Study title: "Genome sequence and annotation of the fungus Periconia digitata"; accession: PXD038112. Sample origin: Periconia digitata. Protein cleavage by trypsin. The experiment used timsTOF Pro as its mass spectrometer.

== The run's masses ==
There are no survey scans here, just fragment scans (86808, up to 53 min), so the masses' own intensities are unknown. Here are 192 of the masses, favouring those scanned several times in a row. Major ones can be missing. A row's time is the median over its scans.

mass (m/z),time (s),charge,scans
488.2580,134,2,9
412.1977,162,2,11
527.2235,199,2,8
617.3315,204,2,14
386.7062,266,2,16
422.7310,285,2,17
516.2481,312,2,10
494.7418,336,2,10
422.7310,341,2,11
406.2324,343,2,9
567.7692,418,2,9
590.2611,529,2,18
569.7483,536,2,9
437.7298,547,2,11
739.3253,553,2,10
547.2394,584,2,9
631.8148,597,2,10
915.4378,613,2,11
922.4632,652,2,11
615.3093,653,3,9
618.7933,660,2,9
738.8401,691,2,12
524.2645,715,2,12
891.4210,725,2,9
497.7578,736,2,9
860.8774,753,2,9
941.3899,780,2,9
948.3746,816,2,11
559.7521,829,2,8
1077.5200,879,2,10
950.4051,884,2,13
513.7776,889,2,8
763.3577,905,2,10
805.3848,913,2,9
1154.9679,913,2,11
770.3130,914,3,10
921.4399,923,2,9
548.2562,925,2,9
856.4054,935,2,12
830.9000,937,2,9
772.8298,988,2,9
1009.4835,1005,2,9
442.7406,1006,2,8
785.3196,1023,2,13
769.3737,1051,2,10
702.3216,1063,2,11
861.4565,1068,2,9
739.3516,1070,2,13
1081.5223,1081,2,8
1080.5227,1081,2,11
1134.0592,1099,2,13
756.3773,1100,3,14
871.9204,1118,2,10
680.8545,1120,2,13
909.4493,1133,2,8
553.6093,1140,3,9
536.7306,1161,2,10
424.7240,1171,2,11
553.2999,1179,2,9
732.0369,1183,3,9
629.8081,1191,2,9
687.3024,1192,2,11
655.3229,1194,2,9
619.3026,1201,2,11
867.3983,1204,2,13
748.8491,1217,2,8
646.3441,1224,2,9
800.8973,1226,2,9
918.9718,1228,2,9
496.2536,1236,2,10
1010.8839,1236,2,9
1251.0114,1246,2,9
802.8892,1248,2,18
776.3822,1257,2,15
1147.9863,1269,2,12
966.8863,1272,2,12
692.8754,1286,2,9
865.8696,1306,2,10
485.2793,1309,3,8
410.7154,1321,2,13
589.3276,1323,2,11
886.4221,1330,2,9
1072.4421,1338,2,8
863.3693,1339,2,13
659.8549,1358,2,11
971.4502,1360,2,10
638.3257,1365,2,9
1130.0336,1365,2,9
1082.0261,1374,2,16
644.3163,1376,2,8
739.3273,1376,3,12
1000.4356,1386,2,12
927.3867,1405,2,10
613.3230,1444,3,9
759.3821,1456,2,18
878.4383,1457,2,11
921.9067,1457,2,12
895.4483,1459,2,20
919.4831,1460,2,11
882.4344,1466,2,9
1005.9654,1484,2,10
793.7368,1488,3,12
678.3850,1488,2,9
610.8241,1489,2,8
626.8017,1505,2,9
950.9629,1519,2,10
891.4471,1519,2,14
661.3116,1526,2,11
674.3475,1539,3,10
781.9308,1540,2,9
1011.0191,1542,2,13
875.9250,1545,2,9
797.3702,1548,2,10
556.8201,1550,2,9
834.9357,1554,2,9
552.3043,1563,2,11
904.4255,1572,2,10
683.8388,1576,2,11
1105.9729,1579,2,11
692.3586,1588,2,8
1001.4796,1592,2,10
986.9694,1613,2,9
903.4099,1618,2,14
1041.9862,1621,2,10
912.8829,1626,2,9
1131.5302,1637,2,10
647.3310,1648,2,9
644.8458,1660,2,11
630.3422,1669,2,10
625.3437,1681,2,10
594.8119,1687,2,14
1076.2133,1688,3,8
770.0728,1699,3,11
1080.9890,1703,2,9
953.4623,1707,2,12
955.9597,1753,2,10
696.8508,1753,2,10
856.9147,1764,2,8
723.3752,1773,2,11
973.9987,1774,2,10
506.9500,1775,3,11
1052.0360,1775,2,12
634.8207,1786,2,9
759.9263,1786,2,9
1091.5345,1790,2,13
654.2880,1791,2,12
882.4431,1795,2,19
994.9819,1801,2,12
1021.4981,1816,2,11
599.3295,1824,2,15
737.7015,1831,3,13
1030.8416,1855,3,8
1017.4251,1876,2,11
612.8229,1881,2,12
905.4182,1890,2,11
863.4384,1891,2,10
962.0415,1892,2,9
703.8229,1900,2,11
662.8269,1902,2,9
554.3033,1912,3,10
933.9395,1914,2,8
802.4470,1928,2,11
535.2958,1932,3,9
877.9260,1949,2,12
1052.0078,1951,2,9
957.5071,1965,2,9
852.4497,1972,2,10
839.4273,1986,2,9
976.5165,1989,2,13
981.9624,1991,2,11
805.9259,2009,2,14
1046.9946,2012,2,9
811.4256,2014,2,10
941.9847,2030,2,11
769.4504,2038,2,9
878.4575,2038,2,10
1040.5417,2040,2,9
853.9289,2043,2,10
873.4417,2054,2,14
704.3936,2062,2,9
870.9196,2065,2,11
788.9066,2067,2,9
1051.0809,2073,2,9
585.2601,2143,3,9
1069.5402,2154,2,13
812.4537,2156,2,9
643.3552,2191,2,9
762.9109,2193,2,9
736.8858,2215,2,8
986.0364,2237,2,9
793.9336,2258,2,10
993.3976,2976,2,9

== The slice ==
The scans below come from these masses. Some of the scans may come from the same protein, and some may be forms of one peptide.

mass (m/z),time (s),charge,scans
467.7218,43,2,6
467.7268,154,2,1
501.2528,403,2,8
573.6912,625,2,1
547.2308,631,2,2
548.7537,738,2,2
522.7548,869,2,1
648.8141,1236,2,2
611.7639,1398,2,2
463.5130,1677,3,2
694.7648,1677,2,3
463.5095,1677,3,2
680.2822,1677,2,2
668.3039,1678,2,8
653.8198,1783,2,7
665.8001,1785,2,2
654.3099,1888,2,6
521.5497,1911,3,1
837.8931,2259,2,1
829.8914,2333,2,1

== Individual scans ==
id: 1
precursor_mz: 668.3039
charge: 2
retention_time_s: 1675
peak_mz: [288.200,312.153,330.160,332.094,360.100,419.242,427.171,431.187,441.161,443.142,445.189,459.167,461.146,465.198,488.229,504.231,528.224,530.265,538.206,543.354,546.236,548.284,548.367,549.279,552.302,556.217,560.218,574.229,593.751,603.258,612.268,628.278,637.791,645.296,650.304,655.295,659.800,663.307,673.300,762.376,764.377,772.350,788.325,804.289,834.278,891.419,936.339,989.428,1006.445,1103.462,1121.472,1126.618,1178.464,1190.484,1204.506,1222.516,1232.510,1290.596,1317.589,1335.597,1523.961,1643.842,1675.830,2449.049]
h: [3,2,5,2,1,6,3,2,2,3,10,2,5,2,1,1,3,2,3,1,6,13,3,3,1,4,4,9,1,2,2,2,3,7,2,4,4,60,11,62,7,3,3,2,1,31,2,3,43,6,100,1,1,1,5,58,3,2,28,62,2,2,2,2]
Peak assignments: 288.200 y2 +IR, 419.242 y3 +M, 548.284 y4 +E, 663.307 y5 +D, 762.376 y6 +V, 891.419 y7 +E, 1006.445 y8 +D, 1121.472 y9 +D, 1222.516 y10 +T, 330.160 b3 +LTD, 445.189 b4 +D, 574.229 b5 +E, 673.300 b6 +V, 788.325 b7 +D, 530.265 y4-H2O, 645.296 y5-H2O, 989.428 y8-NH3, 1103.462 y9-H2O, 1204.506 y10-H2O, 312.153 b3-H2O, 556.217 b5-H2O, 655.295 b6-H2O, 546.236 a5, 1335.597 precursor, 360.100 DDE internal, 459.167 DDEV internal, 461.146 TDDE internal
Best match: LTDDEVDEMIR
Confidence: firm, 99%
Source protein: Calmodulin (PDIGIT_LOCUS7577, A0A9W4UE35)

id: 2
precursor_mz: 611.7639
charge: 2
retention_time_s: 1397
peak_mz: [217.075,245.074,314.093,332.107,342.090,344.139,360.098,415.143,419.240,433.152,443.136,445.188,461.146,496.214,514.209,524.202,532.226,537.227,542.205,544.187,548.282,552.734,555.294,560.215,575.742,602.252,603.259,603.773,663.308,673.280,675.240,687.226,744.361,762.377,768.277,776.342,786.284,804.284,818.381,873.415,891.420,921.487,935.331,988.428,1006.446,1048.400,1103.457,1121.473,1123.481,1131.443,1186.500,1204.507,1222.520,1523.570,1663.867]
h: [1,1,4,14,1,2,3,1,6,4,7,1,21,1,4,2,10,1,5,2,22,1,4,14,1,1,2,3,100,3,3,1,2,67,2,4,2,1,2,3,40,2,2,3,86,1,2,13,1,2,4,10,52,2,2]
Against scan 1, this peptide measures about 113.08 Da lighter. Recurring here: that scan's y3, y4, y5, y6, y7, y8 and y9. Moved by the same mass: that scan's b4 to 332.107 (b3 here), b5 to 461.146 (b4 here), b6 to 560.215 (b5 here), b7 to 675.240 (b6 here).
Peak assignments: 419.240 y3 +MIR, 548.282 y4 +E, 663.308 y5 +D, 762.377 y6 +V, 891.420 y7 +E, 1006.446 y8 +D, 1121.473 y9 +D, 332.107 b3 +TDD, 461.146 b4 +E, 560.215 b5 +V, 675.240 b6 +D, 804.284 b7 +E, 935.331 b8 +M, 1048.400 b9 +I, 744.361 y6-H2O, 873.415 y7-H2O, 988.428 y8-H2O, 1103.457 y9-H2O, 314.093 b3-H2O, 443.136 b4-H2O, 542.205 b5-H2O, 433.152 a4, 1222.520 precursor, 245.074 DE internal
Best match: TDDEVDEMIR
Confidence: firm, 99%
Source protein: Calmodulin (PDIGIT_LOCUS7577, A0A9W4UE35)

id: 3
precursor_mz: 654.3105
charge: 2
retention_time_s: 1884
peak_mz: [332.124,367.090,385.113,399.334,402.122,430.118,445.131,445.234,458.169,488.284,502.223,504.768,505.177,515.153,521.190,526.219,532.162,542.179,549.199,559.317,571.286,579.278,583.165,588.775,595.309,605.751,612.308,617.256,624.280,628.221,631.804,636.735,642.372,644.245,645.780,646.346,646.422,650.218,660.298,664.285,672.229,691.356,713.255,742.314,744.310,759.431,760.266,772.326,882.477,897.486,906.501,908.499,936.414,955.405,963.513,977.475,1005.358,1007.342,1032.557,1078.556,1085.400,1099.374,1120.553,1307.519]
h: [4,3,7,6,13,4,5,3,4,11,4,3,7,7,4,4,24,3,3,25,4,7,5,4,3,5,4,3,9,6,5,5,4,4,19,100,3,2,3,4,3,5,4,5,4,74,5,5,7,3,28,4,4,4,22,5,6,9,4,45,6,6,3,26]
Peak assignments: 488.284 y4, 559.317 y5 +A, 646.346 y6 +S, 759.431 y7 +I, 906.501 y8 +F, 963.513 y9 +G, 1078.556 y10 +N[Deamidated], 402.122 b4, 549.199 b5 +F, 445.234 y8-NH3²⁺, 532.162 b5-NH3
Best match: DNN[Deamidated]GFISAAELR
Confidence: good, 95%
Source protein: Calmodulin (PDIGIT_LOCUS7577, A0A9W4UE35)

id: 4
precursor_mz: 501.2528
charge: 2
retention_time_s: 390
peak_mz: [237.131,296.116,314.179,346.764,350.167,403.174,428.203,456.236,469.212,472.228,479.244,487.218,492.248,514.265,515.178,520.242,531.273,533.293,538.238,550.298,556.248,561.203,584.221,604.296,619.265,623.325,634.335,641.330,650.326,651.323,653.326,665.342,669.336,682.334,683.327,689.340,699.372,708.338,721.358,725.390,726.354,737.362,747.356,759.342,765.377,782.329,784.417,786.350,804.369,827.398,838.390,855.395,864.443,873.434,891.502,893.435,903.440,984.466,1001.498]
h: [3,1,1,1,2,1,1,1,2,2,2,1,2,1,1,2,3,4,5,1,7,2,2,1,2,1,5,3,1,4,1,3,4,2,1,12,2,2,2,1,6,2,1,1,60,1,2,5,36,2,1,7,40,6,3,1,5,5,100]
Peak assignments: 533.293 y5, 634.335 y6 +T, 765.377 y7 +M, 864.443 y8 +V, 237.131 b2 +HV, 469.212 b4 +MT, 556.248 b5 +S, 669.336 b6 +I, 726.354 b7 +G, 855.395 b8 +E, 428.203 b8²⁺, 747.356 y7-H2O, 350.167 b3-H2O, 538.238 b5-H2O, 651.323 b6-H2O, 708.338 b7-H2O, 827.398 a8, 492.248 precursor-H2O²⁺, 1001.498 precursor
Best match: HVMTSIGEK
Confidence: firm, 99%
Source protein: Calmodulin (PDIGIT_LOCUS7577, A0A9W4UE35)

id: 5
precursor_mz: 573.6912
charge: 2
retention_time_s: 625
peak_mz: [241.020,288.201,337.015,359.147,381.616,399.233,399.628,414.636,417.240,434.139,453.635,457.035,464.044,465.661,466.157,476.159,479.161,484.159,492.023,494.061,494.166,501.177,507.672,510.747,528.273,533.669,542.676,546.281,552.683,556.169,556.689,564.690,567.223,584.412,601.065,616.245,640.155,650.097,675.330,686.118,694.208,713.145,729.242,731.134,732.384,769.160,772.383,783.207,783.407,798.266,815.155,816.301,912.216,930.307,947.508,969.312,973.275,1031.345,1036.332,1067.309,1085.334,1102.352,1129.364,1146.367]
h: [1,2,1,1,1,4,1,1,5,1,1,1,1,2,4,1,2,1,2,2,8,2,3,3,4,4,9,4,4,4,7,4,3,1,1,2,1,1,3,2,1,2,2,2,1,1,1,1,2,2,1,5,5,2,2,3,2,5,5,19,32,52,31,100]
Peak assignments: 288.201 y2 +IR, 417.240 y3 +E, 546.281 y4 +E, 675.330 y5 +E, 930.307 y7 +D[Cation:Fe]S, 465.661 y7²⁺, 1031.345 y8 +T, 399.233 y3-H2O, 528.273 y4-H2O, 507.672 y8-NH3²⁺, 564.690 precursor-H2O²⁺, 1146.367 precursor
Best match: DTDSEEEIR + an iron(III) ion in place of three protons (+52.911 Da) (site open)
Confidence: tentative, 40%
Source protein: Calmodulin (PDIGIT_LOCUS7577, A0A9W4UE35), if the peptide is right

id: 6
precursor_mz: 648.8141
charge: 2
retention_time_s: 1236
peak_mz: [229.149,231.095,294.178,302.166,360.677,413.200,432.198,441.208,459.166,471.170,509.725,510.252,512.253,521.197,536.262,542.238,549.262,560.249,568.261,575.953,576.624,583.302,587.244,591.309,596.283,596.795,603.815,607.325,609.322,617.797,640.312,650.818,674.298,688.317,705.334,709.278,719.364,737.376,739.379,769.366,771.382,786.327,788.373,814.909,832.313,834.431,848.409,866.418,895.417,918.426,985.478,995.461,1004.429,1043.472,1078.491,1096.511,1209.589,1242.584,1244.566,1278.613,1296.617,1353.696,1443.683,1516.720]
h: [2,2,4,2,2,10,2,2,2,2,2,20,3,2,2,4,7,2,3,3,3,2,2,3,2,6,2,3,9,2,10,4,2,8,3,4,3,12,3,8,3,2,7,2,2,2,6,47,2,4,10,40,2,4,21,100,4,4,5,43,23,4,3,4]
Peak assignments: 294.178 y2 +FK, 510.252 y4 +SE, 609.322 y5 +V, 737.376 y6 +Q, 866.418 y7 +E, 995.461 y8 +E, 1096.511 y9 +T, 1209.589 y10 +L, 302.166 b3 +SLT, 560.249 b5 +EE, 688.317 b6 +Q, 591.309 y5-H2O, 719.364 y6-H2O, 360.677 y6-NH3²⁺, 848.409 y7-H2O, 1078.491 y9-H2O, 596.795 y10-NH3²⁺, 413.200 b4-H2O, 542.238 b5-H2O, 769.366 b7-H2O, 1296.617 precursor, 231.095 TE internal
Best match: SLTEEQVSEFK
Confidence: firm, 99%
Source protein: Calmodulin (PDIGIT_LOCUS7577, A0A9W4UE35)

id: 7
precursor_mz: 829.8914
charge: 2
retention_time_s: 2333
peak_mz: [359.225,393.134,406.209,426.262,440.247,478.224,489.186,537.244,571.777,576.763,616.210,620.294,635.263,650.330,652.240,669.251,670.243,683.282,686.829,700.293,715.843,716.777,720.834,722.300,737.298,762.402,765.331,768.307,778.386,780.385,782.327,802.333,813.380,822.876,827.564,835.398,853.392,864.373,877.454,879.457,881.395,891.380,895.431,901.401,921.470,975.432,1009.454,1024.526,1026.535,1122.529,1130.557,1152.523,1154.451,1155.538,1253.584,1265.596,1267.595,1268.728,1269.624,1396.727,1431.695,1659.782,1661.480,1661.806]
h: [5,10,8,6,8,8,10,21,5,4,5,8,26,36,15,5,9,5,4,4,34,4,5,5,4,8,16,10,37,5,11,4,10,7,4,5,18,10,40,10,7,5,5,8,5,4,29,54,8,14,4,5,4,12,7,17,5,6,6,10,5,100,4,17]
Peak assignments: 406.209 y3 +MQK, 537.244 y4 +M, 650.330 y5 +L, 778.386 y6 +Q, 877.454 y7 +V, 1024.526 y8 +F, 1267.595 y10 +NE, 715.843 y11²⁺ +Y, 635.263 b5, 782.327 b6 +F, 881.395 b7 +V, 1009.454 b8 +Q, 1122.529 b9 +L, 1253.584 b10 +M, 489.186 b4-NH3, 864.373 b7-NH3, 393.134 DYN internal
Best match: IDYNEFVQLMMQK
Confidence: firm, 99%
Source protein: Calmodulin (PDIGIT_LOCUS7577, A0A9W4UE35)

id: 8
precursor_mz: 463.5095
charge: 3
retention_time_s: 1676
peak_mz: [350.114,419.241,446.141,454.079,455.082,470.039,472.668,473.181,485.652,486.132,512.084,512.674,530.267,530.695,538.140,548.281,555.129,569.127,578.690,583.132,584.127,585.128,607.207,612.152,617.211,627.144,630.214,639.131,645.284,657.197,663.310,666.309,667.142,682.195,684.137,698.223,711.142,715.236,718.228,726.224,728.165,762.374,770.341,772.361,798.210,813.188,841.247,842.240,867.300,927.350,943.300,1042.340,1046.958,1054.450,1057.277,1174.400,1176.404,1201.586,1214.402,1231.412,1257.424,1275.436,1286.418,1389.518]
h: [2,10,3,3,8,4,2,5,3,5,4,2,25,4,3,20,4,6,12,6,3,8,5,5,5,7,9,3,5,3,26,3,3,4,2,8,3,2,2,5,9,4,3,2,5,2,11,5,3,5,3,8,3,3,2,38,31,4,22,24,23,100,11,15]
Against scan 1, this peptide measures about 52.91 Da heavier. Recurring here: scan 1's y3, y4, y5 and y6. Moved by the same mass: scan 1's b5 to 627.144, b6 to 726.224, b7 to 841.247, y9 to 1174.400, y10 to 1275.436.
Peak assignments: 419.241 y3 +MIR, 548.281 y4 +E, 663.310 y5 +D, 762.374 y6 +V, 472.668 y7²⁺ +E[Cation:Fe], 1174.400 y9 +DD, 1275.436 y10 +T, 627.144 b5, 726.224 b6 +V, 841.247 b7 +D, 1214.402 b10 +EMI, 530.267 y4-H2O, 1042.340 y8-NH3, 578.690 y9-H2O²⁺, 1257.424 y10-H2O, 512.084 DDE[Cation:Fe]V internal
Best match: LTDDEVDEMIR with an iron(III) ion in place of three protons (+52.911 Da) (unlocalised)
Confidence: good, 90%
Source protein: Calmodulin (PDIGIT_LOCUS7577, A0A9W4UE35)

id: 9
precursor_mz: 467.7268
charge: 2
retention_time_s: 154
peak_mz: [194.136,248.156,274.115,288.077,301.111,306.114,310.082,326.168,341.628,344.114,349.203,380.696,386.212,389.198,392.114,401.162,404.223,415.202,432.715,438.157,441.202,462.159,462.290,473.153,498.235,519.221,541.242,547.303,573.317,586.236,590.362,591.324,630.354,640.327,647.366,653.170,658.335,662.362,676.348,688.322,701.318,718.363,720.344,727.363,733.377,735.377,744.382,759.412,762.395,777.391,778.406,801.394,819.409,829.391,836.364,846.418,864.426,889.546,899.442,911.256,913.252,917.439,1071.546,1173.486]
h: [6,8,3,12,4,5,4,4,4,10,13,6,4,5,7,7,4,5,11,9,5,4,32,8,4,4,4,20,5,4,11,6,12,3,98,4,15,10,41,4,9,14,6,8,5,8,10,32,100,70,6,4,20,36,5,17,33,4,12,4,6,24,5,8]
Peak assignments: 248.156 y2 +TK, 349.203 y3 +T, 462.290 y4 +I, 647.366 y6 +GQ, 762.395 y7 +D, 819.409 y8 +G, 288.077 b3 +DGD, 473.153 b5 +GQ, 586.236 b6 +I, 573.317 y5-NH3, 630.354 y6-NH3, 744.382 y7-H2O, 801.394 y8-H2O, 301.111 DGQ internal
Best match: DGDGQITTK
Confidence: firm, 99%
Source protein: Calmodulin (PDIGIT_LOCUS7577, A0A9W4UE35)

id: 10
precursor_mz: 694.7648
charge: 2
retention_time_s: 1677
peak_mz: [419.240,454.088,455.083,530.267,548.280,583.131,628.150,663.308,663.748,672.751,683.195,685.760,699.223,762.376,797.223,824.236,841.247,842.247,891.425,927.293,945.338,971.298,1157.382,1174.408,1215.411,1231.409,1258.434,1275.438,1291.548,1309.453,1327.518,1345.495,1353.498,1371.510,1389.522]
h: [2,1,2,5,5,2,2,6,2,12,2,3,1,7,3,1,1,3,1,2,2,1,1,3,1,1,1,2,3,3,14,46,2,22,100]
Peak assignments: 419.240 y3 +MIR, 548.280 y4 +E, 663.308 y5 +D, 762.376 y6 +V, 1174.408 y9 +DDE[Cation:Fe], 1275.438 y10 +T, 841.247 b7, 530.267 y4-H2O, 927.293 y7-NH3, 1157.382 y9-NH3, 685.760 precursor-H2O²⁺
Best match: LTDDEVDEMIR, carrying an iron(III) ion in place of three protons (+52.911 Da) at an undetermined site
Confidence: tentative, 40%
Source protein: Calmodulin (PDIGIT_LOCUS7577, A0A9W4UE35), if the peptide is right

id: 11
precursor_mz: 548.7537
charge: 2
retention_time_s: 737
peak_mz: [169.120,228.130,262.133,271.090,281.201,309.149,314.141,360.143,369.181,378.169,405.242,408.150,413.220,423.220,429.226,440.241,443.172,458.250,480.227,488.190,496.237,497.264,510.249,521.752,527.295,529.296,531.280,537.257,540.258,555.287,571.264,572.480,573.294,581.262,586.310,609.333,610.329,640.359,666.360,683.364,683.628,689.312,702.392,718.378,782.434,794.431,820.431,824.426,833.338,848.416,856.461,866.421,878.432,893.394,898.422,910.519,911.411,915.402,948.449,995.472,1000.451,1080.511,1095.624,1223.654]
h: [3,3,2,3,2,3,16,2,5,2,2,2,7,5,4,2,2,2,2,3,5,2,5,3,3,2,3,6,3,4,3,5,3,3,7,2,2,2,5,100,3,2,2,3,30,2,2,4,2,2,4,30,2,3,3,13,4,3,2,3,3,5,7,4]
Against scan 6, the neutral mass is about 200.12 Da lighter. Recurring here: that scan's y4, y5, y7 and y8. Shifted by that mass: scan 6's b6 to 488.190 (b4 here).
Peak assignments: 423.220 y3 +EFK, 510.249 y4 +S, 609.333 y5 +V, 866.421 y7 +EQ, 995.472 y8 +E, 360.143 b3 +TEE, 488.190 b4 +Q, 848.416 y7-H2O, 540.258 precursor-NH3²⁺
Best match: TEEQVSEFK
Confidence: fair, 80%
Source protein: Calmodulin (PDIGIT_LOCUS7577, A0A9W4UE35), if the peptide is right

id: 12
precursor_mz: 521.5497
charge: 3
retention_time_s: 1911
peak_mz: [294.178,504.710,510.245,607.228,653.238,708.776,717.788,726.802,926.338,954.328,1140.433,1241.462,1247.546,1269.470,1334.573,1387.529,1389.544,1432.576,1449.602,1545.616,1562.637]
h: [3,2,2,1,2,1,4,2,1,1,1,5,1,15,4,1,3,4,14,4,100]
Peak assignments: -
Best match: no peptide assigned

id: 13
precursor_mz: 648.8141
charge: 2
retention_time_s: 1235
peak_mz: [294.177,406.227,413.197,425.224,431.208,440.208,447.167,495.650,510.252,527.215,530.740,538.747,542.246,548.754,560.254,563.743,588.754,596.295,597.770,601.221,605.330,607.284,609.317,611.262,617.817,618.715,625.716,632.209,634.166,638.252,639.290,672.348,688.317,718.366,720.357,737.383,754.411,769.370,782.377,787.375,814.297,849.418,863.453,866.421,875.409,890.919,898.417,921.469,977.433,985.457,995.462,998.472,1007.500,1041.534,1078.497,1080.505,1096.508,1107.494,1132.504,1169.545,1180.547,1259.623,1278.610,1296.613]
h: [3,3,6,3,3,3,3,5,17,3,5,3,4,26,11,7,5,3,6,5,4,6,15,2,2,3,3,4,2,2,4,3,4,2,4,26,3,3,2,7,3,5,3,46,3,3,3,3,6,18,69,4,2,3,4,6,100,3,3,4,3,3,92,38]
The same precursor as scan 6 and at about the same time. Recurring here: scan 6's b6, y2, y4, y5, y6, y7, y8 and y9.
Peak assignments: 294.177 y2 +FK, 510.252 y4 +SE, 609.317 y5 +V, 737.383 y6 +Q, 866.421 y7 +E, 995.462 y8 +E, 1096.508 y9 +T, 548.754 y9²⁺, 431.208 b4, 560.254 b5 +E, 688.317 b6 +Q, 787.375 b7 +V, 720.357 y6-NH3, 977.433 y8-H2O, 1078.497 y9-H2O, 596.295 y10-H2O²⁺, 413.197 b4-H2O, 542.246 b5-H2O, 769.370 b7-H2O, 985.457 b9-H2O, 1132.504 b10-H2O
Best match: SLTEEQVSEFK
Confidence: firm, 99%
Source protein: Calmodulin (PDIGIT_LOCUS7577, A0A9W4UE35)

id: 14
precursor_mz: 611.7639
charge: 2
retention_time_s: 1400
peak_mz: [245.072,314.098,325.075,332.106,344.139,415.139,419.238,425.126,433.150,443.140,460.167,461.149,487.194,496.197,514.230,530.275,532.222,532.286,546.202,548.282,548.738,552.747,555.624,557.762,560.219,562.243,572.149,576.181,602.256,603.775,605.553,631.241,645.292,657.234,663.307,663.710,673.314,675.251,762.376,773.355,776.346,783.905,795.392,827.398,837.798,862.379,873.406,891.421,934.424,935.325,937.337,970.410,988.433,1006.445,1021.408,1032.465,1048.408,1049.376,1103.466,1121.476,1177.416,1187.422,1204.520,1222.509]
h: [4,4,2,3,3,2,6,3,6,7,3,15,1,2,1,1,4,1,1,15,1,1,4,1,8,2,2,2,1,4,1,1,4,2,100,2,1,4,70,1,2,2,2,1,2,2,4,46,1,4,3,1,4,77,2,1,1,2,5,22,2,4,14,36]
Same precursor as scan 2 and at about the same time. Recurring here: scan 2's b9, y3, y4, y5, y6, y7, y8 and y9.
Peak assignments: 419.238 y3 +MIR, 548.282 y4 +E, 663.307 y5 +D, 762.376 y6 +V, 891.421 y7 +E, 1006.445 y8 +D, 1121.476 y9 +D, 332.106 b3 +TDD, 461.149 b4 +E, 560.219 b5 +V, 675.251 b6 +D, 935.325 b8 +EM, 1048.408 b9 +I, 530.275 y4-H2O, 645.292 y5-H2O, 873.406 y7-H2O, 988.433 y8-H2O, 1103.466 y9-H2O, 314.098 b3-H2O, 443.140 b4-H2O, 657.234 b6-H2O, 532.222 a5
Best match: TDDEVDEMIR
Confidence: firm, 99%
Source protein: Calmodulin (PDIGIT_LOCUS7577, A0A9W4UE35)

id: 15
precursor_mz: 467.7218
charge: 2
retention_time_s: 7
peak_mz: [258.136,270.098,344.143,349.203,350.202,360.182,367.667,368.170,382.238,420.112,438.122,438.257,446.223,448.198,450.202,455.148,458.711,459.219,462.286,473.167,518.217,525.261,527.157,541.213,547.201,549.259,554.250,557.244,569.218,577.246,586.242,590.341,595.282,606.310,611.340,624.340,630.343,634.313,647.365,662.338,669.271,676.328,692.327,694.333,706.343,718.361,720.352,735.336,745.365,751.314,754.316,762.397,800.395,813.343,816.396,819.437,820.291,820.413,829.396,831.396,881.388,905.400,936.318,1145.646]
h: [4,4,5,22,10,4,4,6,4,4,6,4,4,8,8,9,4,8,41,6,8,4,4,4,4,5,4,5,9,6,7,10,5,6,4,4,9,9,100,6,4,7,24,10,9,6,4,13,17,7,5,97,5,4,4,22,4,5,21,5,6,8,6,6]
Same precursor as scan 9, but 2 min earlier. Shared peaks include scan 9's b6, y3, y4, y6 and y7.
Peak assignments: 349.203 y3 +TTK, 462.286 y4 +I, 590.341 y5 +Q, 647.365 y6 +G, 762.397 y7 +D, 819.437 y8 +G, 473.167 b5, 586.242 b6 +I, 630.343 y6-NH3, 745.365 y7-NH3, 455.148 b5-H2O, 569.218 b6-NH3, 669.271 b7-H2O, 458.711 precursor-H2O²⁺, 459.219 precursor-NH3²⁺
Best match: DGDGQITTK
Confidence: firm, 99%
Source protein: Calmodulin (PDIGIT_LOCUS7577, A0A9W4UE35)

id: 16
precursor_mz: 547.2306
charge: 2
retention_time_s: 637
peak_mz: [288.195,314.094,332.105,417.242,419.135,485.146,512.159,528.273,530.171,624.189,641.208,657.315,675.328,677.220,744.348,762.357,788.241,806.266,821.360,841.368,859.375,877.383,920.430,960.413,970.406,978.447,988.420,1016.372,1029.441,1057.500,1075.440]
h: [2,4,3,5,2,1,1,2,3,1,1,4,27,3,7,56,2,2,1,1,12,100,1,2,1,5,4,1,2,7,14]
Peak assignments: 417.242 y3 +EIR, 675.328 y5 +EE, 762.357 y6 +S, 877.383 y7 +D, 978.447 y8 +T, 332.105 b3 +DTD, 419.135 b4 +S, 677.220 b6 +EE, 806.266 b7 +E, 528.273 y4-H2O, 657.315 y5-H2O, 744.348 y6-H2O, 859.375 y7-H2O, 960.413 y8-H2O, 314.094 b3-H2O, 530.171 b5-H2O, 788.241 b7-H2O
Best match: DTDSEEEIR
Confidence: firm, 99%
Source protein: Calmodulin (PDIGIT_LOCUS7577, A0A9W4UE35)

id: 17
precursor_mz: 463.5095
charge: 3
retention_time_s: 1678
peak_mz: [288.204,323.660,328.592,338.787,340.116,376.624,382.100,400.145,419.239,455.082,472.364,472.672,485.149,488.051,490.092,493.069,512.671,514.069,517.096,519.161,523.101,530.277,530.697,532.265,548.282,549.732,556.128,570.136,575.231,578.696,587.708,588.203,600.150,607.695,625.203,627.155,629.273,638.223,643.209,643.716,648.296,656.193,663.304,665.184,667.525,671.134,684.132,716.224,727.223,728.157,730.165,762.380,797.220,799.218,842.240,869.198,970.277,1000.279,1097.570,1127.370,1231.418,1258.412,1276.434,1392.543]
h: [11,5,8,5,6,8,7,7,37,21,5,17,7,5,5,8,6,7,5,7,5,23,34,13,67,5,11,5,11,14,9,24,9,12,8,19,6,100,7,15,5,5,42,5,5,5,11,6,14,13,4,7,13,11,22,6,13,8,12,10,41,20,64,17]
Same precursor as scan 8 and at about the same time. Recurring here: that scan's b5, y3, y4, y5, y6 and y7²⁺.
Peak assignments: 288.204 y2 +IR, 419.239 y3 +M, 548.282 y4 +E, 663.304 y5 +D, 762.380 y6 +V, 472.672 y7²⁺ +E[Cation:Fe], 587.708 y9²⁺ +DD, 638.223 y10²⁺ +T, 627.155 b5, 970.277 b8 +VDE, 530.277 y4-H2O, 578.696 y9-H2O²⁺, 1258.412 y10-NH3
Best match: LTDDEVDEMIR with an iron(III) ion in place of three protons (+52.911 Da) (unlocalised)
Confidence: good, 90%
Source protein: Calmodulin (PDIGIT_LOCUS7577, A0A9W4UE35)

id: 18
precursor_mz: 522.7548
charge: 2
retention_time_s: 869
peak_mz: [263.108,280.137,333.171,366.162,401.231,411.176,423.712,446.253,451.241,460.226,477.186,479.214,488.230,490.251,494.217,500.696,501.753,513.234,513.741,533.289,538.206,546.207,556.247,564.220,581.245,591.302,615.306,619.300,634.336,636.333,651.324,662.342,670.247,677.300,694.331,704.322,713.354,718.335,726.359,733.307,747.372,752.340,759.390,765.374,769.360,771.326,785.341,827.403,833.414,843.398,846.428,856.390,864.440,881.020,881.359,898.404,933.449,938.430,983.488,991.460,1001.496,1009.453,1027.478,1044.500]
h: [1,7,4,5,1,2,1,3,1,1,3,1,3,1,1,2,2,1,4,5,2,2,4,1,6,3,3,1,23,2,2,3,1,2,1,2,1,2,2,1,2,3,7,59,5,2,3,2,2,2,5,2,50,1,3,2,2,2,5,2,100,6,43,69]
Relative to scan 4, this peptide measures about 43.00 Da heavier. Recurring here: scan 4's y5, y6, y7 and y8. Moved by the same mass: that scan's b2 to 280.137, b7 to 769.360, b8 to 898.404.
Peak assignments: 333.171 y3 +GEK, 446.253 y4 +I, 533.289 y5 +S, 634.336 y6 +T, 765.374 y7 +M, 864.440 y8 +V, 280.137 b2 +[Carbamyl]-HV, 411.176 b3 +M, 769.360 b7, 898.404 b8 +E, 747.372 y7-H2O, 846.428 y8-H2O, 423.712 y8-H2O²⁺, 494.217 b4-H2O, 581.245 b5-H2O, 694.331 b6-H2O, 1044.500 precursor
Best match: [Carbamyl]-HVMTSIGEK
Confidence: good, 85%
Source protein: Calmodulin (PDIGIT_LOCUS7577, A0A9W4UE35)

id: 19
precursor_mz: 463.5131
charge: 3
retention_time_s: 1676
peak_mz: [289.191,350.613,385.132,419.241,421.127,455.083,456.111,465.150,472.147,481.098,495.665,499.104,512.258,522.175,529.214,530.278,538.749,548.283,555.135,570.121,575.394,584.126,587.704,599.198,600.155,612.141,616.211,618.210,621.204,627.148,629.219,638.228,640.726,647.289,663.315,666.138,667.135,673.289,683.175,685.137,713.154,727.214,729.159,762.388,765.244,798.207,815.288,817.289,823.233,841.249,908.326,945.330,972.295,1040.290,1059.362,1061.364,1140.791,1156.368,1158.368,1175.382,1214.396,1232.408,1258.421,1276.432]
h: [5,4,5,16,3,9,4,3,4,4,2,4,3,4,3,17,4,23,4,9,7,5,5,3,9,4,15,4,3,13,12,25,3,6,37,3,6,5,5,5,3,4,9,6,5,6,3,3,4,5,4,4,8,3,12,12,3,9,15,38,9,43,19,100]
Same precursor as scan 8 and at about the same time. A modification may sit on another residue here, which would move the fragments between the two sites. The peaks in common include scan 8's b5, b7, b10, y3, y4, y5 and y6.
Peak assignments: 419.241 y3 +MIR, 548.283 y4 +E, 663.315 y5 +D, 762.388 y6 +V, 1059.362 y8 +D[Cation:Fe]E, 587.704 y9²⁺ +D, 638.228 y10²⁺ +T, 627.148 b5, 841.249 b7 +VD, 1214.396 b10 +EMI, 530.278 y4-H2O, 1156.368 y9-H2O, 1258.421 y10-NH3, 629.219 y10-H2O²⁺, 823.233 b7-H2O
Best match: LTDDEVDEMIR with an iron(III) ion in place of three protons (+52.911 Da); the site is not settled
Confidence: good, 90%
Source protein: Calmodulin (PDIGIT_LOCUS7577, A0A9W4UE35)

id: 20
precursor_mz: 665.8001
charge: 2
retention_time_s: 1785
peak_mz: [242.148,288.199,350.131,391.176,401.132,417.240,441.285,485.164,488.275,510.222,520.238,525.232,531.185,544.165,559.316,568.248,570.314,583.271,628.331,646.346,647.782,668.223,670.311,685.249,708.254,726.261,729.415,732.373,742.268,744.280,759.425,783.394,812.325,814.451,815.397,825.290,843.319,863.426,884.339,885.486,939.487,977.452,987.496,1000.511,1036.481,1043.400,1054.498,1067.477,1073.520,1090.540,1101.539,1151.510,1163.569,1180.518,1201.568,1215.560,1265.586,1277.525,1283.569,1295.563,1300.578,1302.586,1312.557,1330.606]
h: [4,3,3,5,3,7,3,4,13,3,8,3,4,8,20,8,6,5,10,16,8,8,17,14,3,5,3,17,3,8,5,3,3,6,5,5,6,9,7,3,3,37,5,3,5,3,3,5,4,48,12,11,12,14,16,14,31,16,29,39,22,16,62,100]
Peak assignments: -
Best match: no reliable match

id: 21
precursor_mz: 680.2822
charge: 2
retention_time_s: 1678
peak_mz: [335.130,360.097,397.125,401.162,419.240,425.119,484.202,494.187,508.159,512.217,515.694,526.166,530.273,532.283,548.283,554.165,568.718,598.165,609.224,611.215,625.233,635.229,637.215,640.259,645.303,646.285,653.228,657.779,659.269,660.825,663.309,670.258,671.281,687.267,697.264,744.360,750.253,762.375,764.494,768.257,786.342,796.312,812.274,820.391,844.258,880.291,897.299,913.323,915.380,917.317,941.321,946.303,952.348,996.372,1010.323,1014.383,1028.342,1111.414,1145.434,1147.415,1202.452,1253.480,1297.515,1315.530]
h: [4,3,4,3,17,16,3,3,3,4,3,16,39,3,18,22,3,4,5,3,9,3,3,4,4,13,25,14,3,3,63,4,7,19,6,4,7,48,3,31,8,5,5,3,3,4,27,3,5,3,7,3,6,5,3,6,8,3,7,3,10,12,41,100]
Against scan 1, this peptide measures about 23.96 Da heavier. The peaks in common include scan 1's y3, y4, y5 and y6. Shifted by that mass: scan 1's b6 to 697.264, b7 to 812.274, y7 to 915.380, y9 to 1145.434.
Peak assignments: 419.240 y3 +MIR, 548.283 y4 +E, 663.309 y5 +D, 762.375 y6 +V, 915.380 y7 +E[Cation:Al], 1145.434 y9 +DD, 697.264 b6, 812.274 b7 +D, 941.321 b8 +E, 530.273 y4-H2O, 645.303 y5-H2O, 646.285 y5-NH3, 744.360 y6-H2O, 671.281 precursor-H2O²⁺
Best match: LTDDEVDEMIR + an aluminium ion in place of three protons (+23.958 Da) (site open)
Confidence: good, 90%
Source protein: Calmodulin (PDIGIT_LOCUS7577, A0A9W4UE35)

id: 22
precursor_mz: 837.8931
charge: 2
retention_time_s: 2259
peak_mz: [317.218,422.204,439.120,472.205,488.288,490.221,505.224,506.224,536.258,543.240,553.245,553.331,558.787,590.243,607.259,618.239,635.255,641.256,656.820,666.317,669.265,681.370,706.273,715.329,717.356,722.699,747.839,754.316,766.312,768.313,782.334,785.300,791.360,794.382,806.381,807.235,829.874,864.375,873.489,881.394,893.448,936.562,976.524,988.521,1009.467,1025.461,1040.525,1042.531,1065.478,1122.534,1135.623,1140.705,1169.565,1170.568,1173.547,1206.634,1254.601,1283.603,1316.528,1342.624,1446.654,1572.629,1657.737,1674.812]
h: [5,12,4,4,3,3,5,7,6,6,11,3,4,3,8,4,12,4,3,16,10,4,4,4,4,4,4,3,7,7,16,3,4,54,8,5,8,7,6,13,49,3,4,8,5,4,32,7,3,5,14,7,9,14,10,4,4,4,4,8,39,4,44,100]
Compared with scan 7, this peptide measures about 16.00 Da heavier. Recurring here: scan 7's b5, b6, b7, b8 and b9. Shifted by that mass: that scan's y3 to 422.204, y4 to 553.245, y6 to 794.382, y7 to 893.448, y8 to 1040.525.
Peak assignments: 422.204 y3 +M[Oxidation]QK, 553.245 y4 +M, 666.317 y5 +L, 794.382 y6 +Q, 893.448 y7 +V, 1040.525 y8 +F, 1169.565 y9 +E, 1283.603 y10 +N, 1446.654 y11 +Y, 506.224 b4, 635.255 b5 +E, 782.334 b6 +F, 881.394 b7 +V, 1009.467 b8 +Q, 1122.534 b9 +L, 976.524 y8-CH4SO, 715.329 y11-NH3²⁺, 618.239 b5-NH3, 864.375 b7-NH3
Best match: IDYNEFVQLMM[Oxidation]QK
Confidence: good, 95%
Source protein: Calmodulin (PDIGIT_LOCUS7577, A0A9W4UE35)

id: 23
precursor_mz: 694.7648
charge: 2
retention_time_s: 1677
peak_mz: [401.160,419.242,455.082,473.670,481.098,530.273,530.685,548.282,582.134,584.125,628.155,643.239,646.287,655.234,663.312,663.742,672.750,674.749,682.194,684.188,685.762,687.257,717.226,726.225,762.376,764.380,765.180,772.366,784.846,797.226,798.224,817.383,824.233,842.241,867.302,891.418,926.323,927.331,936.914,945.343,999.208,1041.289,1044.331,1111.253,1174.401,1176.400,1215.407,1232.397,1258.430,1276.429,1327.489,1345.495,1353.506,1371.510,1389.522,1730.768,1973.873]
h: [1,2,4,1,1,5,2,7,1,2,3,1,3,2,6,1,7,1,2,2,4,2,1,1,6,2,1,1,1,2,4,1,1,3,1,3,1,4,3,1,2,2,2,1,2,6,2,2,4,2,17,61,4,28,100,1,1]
Peak assignments: 419.242 y3 +MIR, 548.282 y4 +E, 663.312 y5 +D, 762.376 y6 +V, 1174.401 y9 +DDE[Cation:Fe], 726.225 b6, 530.273 y4-H2O, 646.287 y5-NH3, 926.323 y7-H2O, 1258.430 y10-NH3, 685.762 precursor-H2O²⁺
Best match: LTDDEVDEMIR, carrying an iron(III) ion in place of three protons (+52.911 Da) at an undetermined site
Confidence: tentative, 40%
Source protein: Calmodulin (PDIGIT_LOCUS7577, A0A9W4UE35), if the peptide is right

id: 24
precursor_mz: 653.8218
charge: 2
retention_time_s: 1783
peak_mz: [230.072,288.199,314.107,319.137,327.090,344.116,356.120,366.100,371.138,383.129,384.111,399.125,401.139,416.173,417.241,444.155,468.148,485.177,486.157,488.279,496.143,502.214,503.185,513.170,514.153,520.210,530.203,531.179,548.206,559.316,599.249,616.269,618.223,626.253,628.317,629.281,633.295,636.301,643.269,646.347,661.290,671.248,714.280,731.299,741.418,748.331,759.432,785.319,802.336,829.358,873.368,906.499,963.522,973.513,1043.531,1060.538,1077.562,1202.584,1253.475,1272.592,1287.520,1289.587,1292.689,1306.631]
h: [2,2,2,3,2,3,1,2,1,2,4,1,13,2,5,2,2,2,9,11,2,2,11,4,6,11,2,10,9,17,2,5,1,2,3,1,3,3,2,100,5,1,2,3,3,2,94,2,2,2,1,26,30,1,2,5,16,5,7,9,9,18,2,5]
Compared with scan 3, this peptide measures about 0.98 Da lighter. The peaks in common include scan 3's y4, y5, y6, y7, y8 and y9. Moved by the same mass: scan 3's b4 to 401.139, y10 to 1077.562.
Peak assignments: 288.199 y2 +LR, 417.241 y3 +E, 488.279 y4 +A, 559.316 y5 +A, 646.347 y6 +S, 759.432 y7 +I, 906.499 y8 +F, 963.522 y9 +G, 1077.562 y10 +N, 344.116 b3 +DNN, 401.139 b4 +G, 548.206 b5 +F, 661.290 b6 +I, 741.418 y7-H2O, 1060.538 y10-NH3, 327.090 b3-NH3, 383.129 b4-H2O, 384.111 b4-NH3, 531.179 b5-NH3, 731.299 b7-NH3, 802.336 b8-NH3, 873.368 b9-NH3, 520.210 a5, 633.295 a6, 1306.631 precursor, 319.137 NGF internal
Best match: DNNGFISAAELR
Confidence: firm, 99%
Source protein: Calmodulin (PDIGIT_LOCUS7577, A0A9W4UE35)

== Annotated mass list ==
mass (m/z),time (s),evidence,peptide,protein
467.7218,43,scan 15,DGDGQITTK,Calmodulin (A0A9W4UE35)
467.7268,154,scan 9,DGDGQITTK,Calmodulin (A0A9W4UE35)
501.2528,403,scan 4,HVMTSIGEK,Calmodulin (A0A9W4UE35)
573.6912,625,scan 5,"DTDSEEEIR and an iron(III) ion in place of three protons (+52.911 Da), position not fixed by the fragments (only a guess)","Calmodulin (A0A9W4UE35), if the peptide is right"
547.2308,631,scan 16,DTDSEEEIR,Calmodulin (A0A9W4UE35)
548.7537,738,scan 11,TEEQVSEFK (uncertain),"Calmodulin (A0A9W4UE35), if the peptide is right"
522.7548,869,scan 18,[Carbamyl]-HVMTSIGEK,Calmodulin (A0A9W4UE35)
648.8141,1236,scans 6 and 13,SLTEEQVSEFK,Calmodulin (A0A9W4UE35)
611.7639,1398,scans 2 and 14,TDDEVDEMIR,Calmodulin (A0A9W4UE35)
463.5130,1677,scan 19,"LTDDEVDEMIR plus an iron(III) ion in place of three protons (+52.911 Da), site not determined",Calmodulin (A0A9W4UE35)
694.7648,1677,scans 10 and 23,LTDDEVDEMIR with an iron(III) ion in place of three protons (+52.911 Da) (unlocalised) (only a guess),"Calmodulin (A0A9W4UE35), if the peptide is right"
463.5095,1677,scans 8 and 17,"LTDDEVDEMIR and an iron(III) ion in place of three protons (+52.911 Da), position not fixed by the fragments",Calmodulin (A0A9W4UE35)
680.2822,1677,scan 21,"LTDDEVDEMIR plus an aluminium ion in place of three protons (+23.958 Da), site not determined",Calmodulin (A0A9W4UE35)
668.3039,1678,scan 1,LTDDEVDEMIR,Calmodulin (A0A9W4UE35)
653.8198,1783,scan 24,DNNGFISAAELR,Calmodulin (A0A9W4UE35)
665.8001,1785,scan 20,no label,-
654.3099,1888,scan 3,DNN[Deamidated]GFISAAELR,Calmodulin (A0A9W4UE35)
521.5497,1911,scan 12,no label,-
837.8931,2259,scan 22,IDYNEFVQLMM[Oxidation]QK,Calmodulin (A0A9W4UE35)
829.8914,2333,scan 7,IDYNEFVQLMMQK,Calmodulin (A0A9W4UE35)

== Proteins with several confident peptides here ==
- Scans 1, 2, 3, 4, 6, 7, 8, 9, 13, 14, 15, 16, 17, 18, 19, 21, 22 and 24: 8 peptides of Calmodulin (PDIGIT_LOCUS7577, A0A9W4UE35). These scans cover residues 4-14, 21-29, 77-85, 94-125 and 135-147 of its 147 residues. Scans 5, 10, 11 and 23 may belong here too.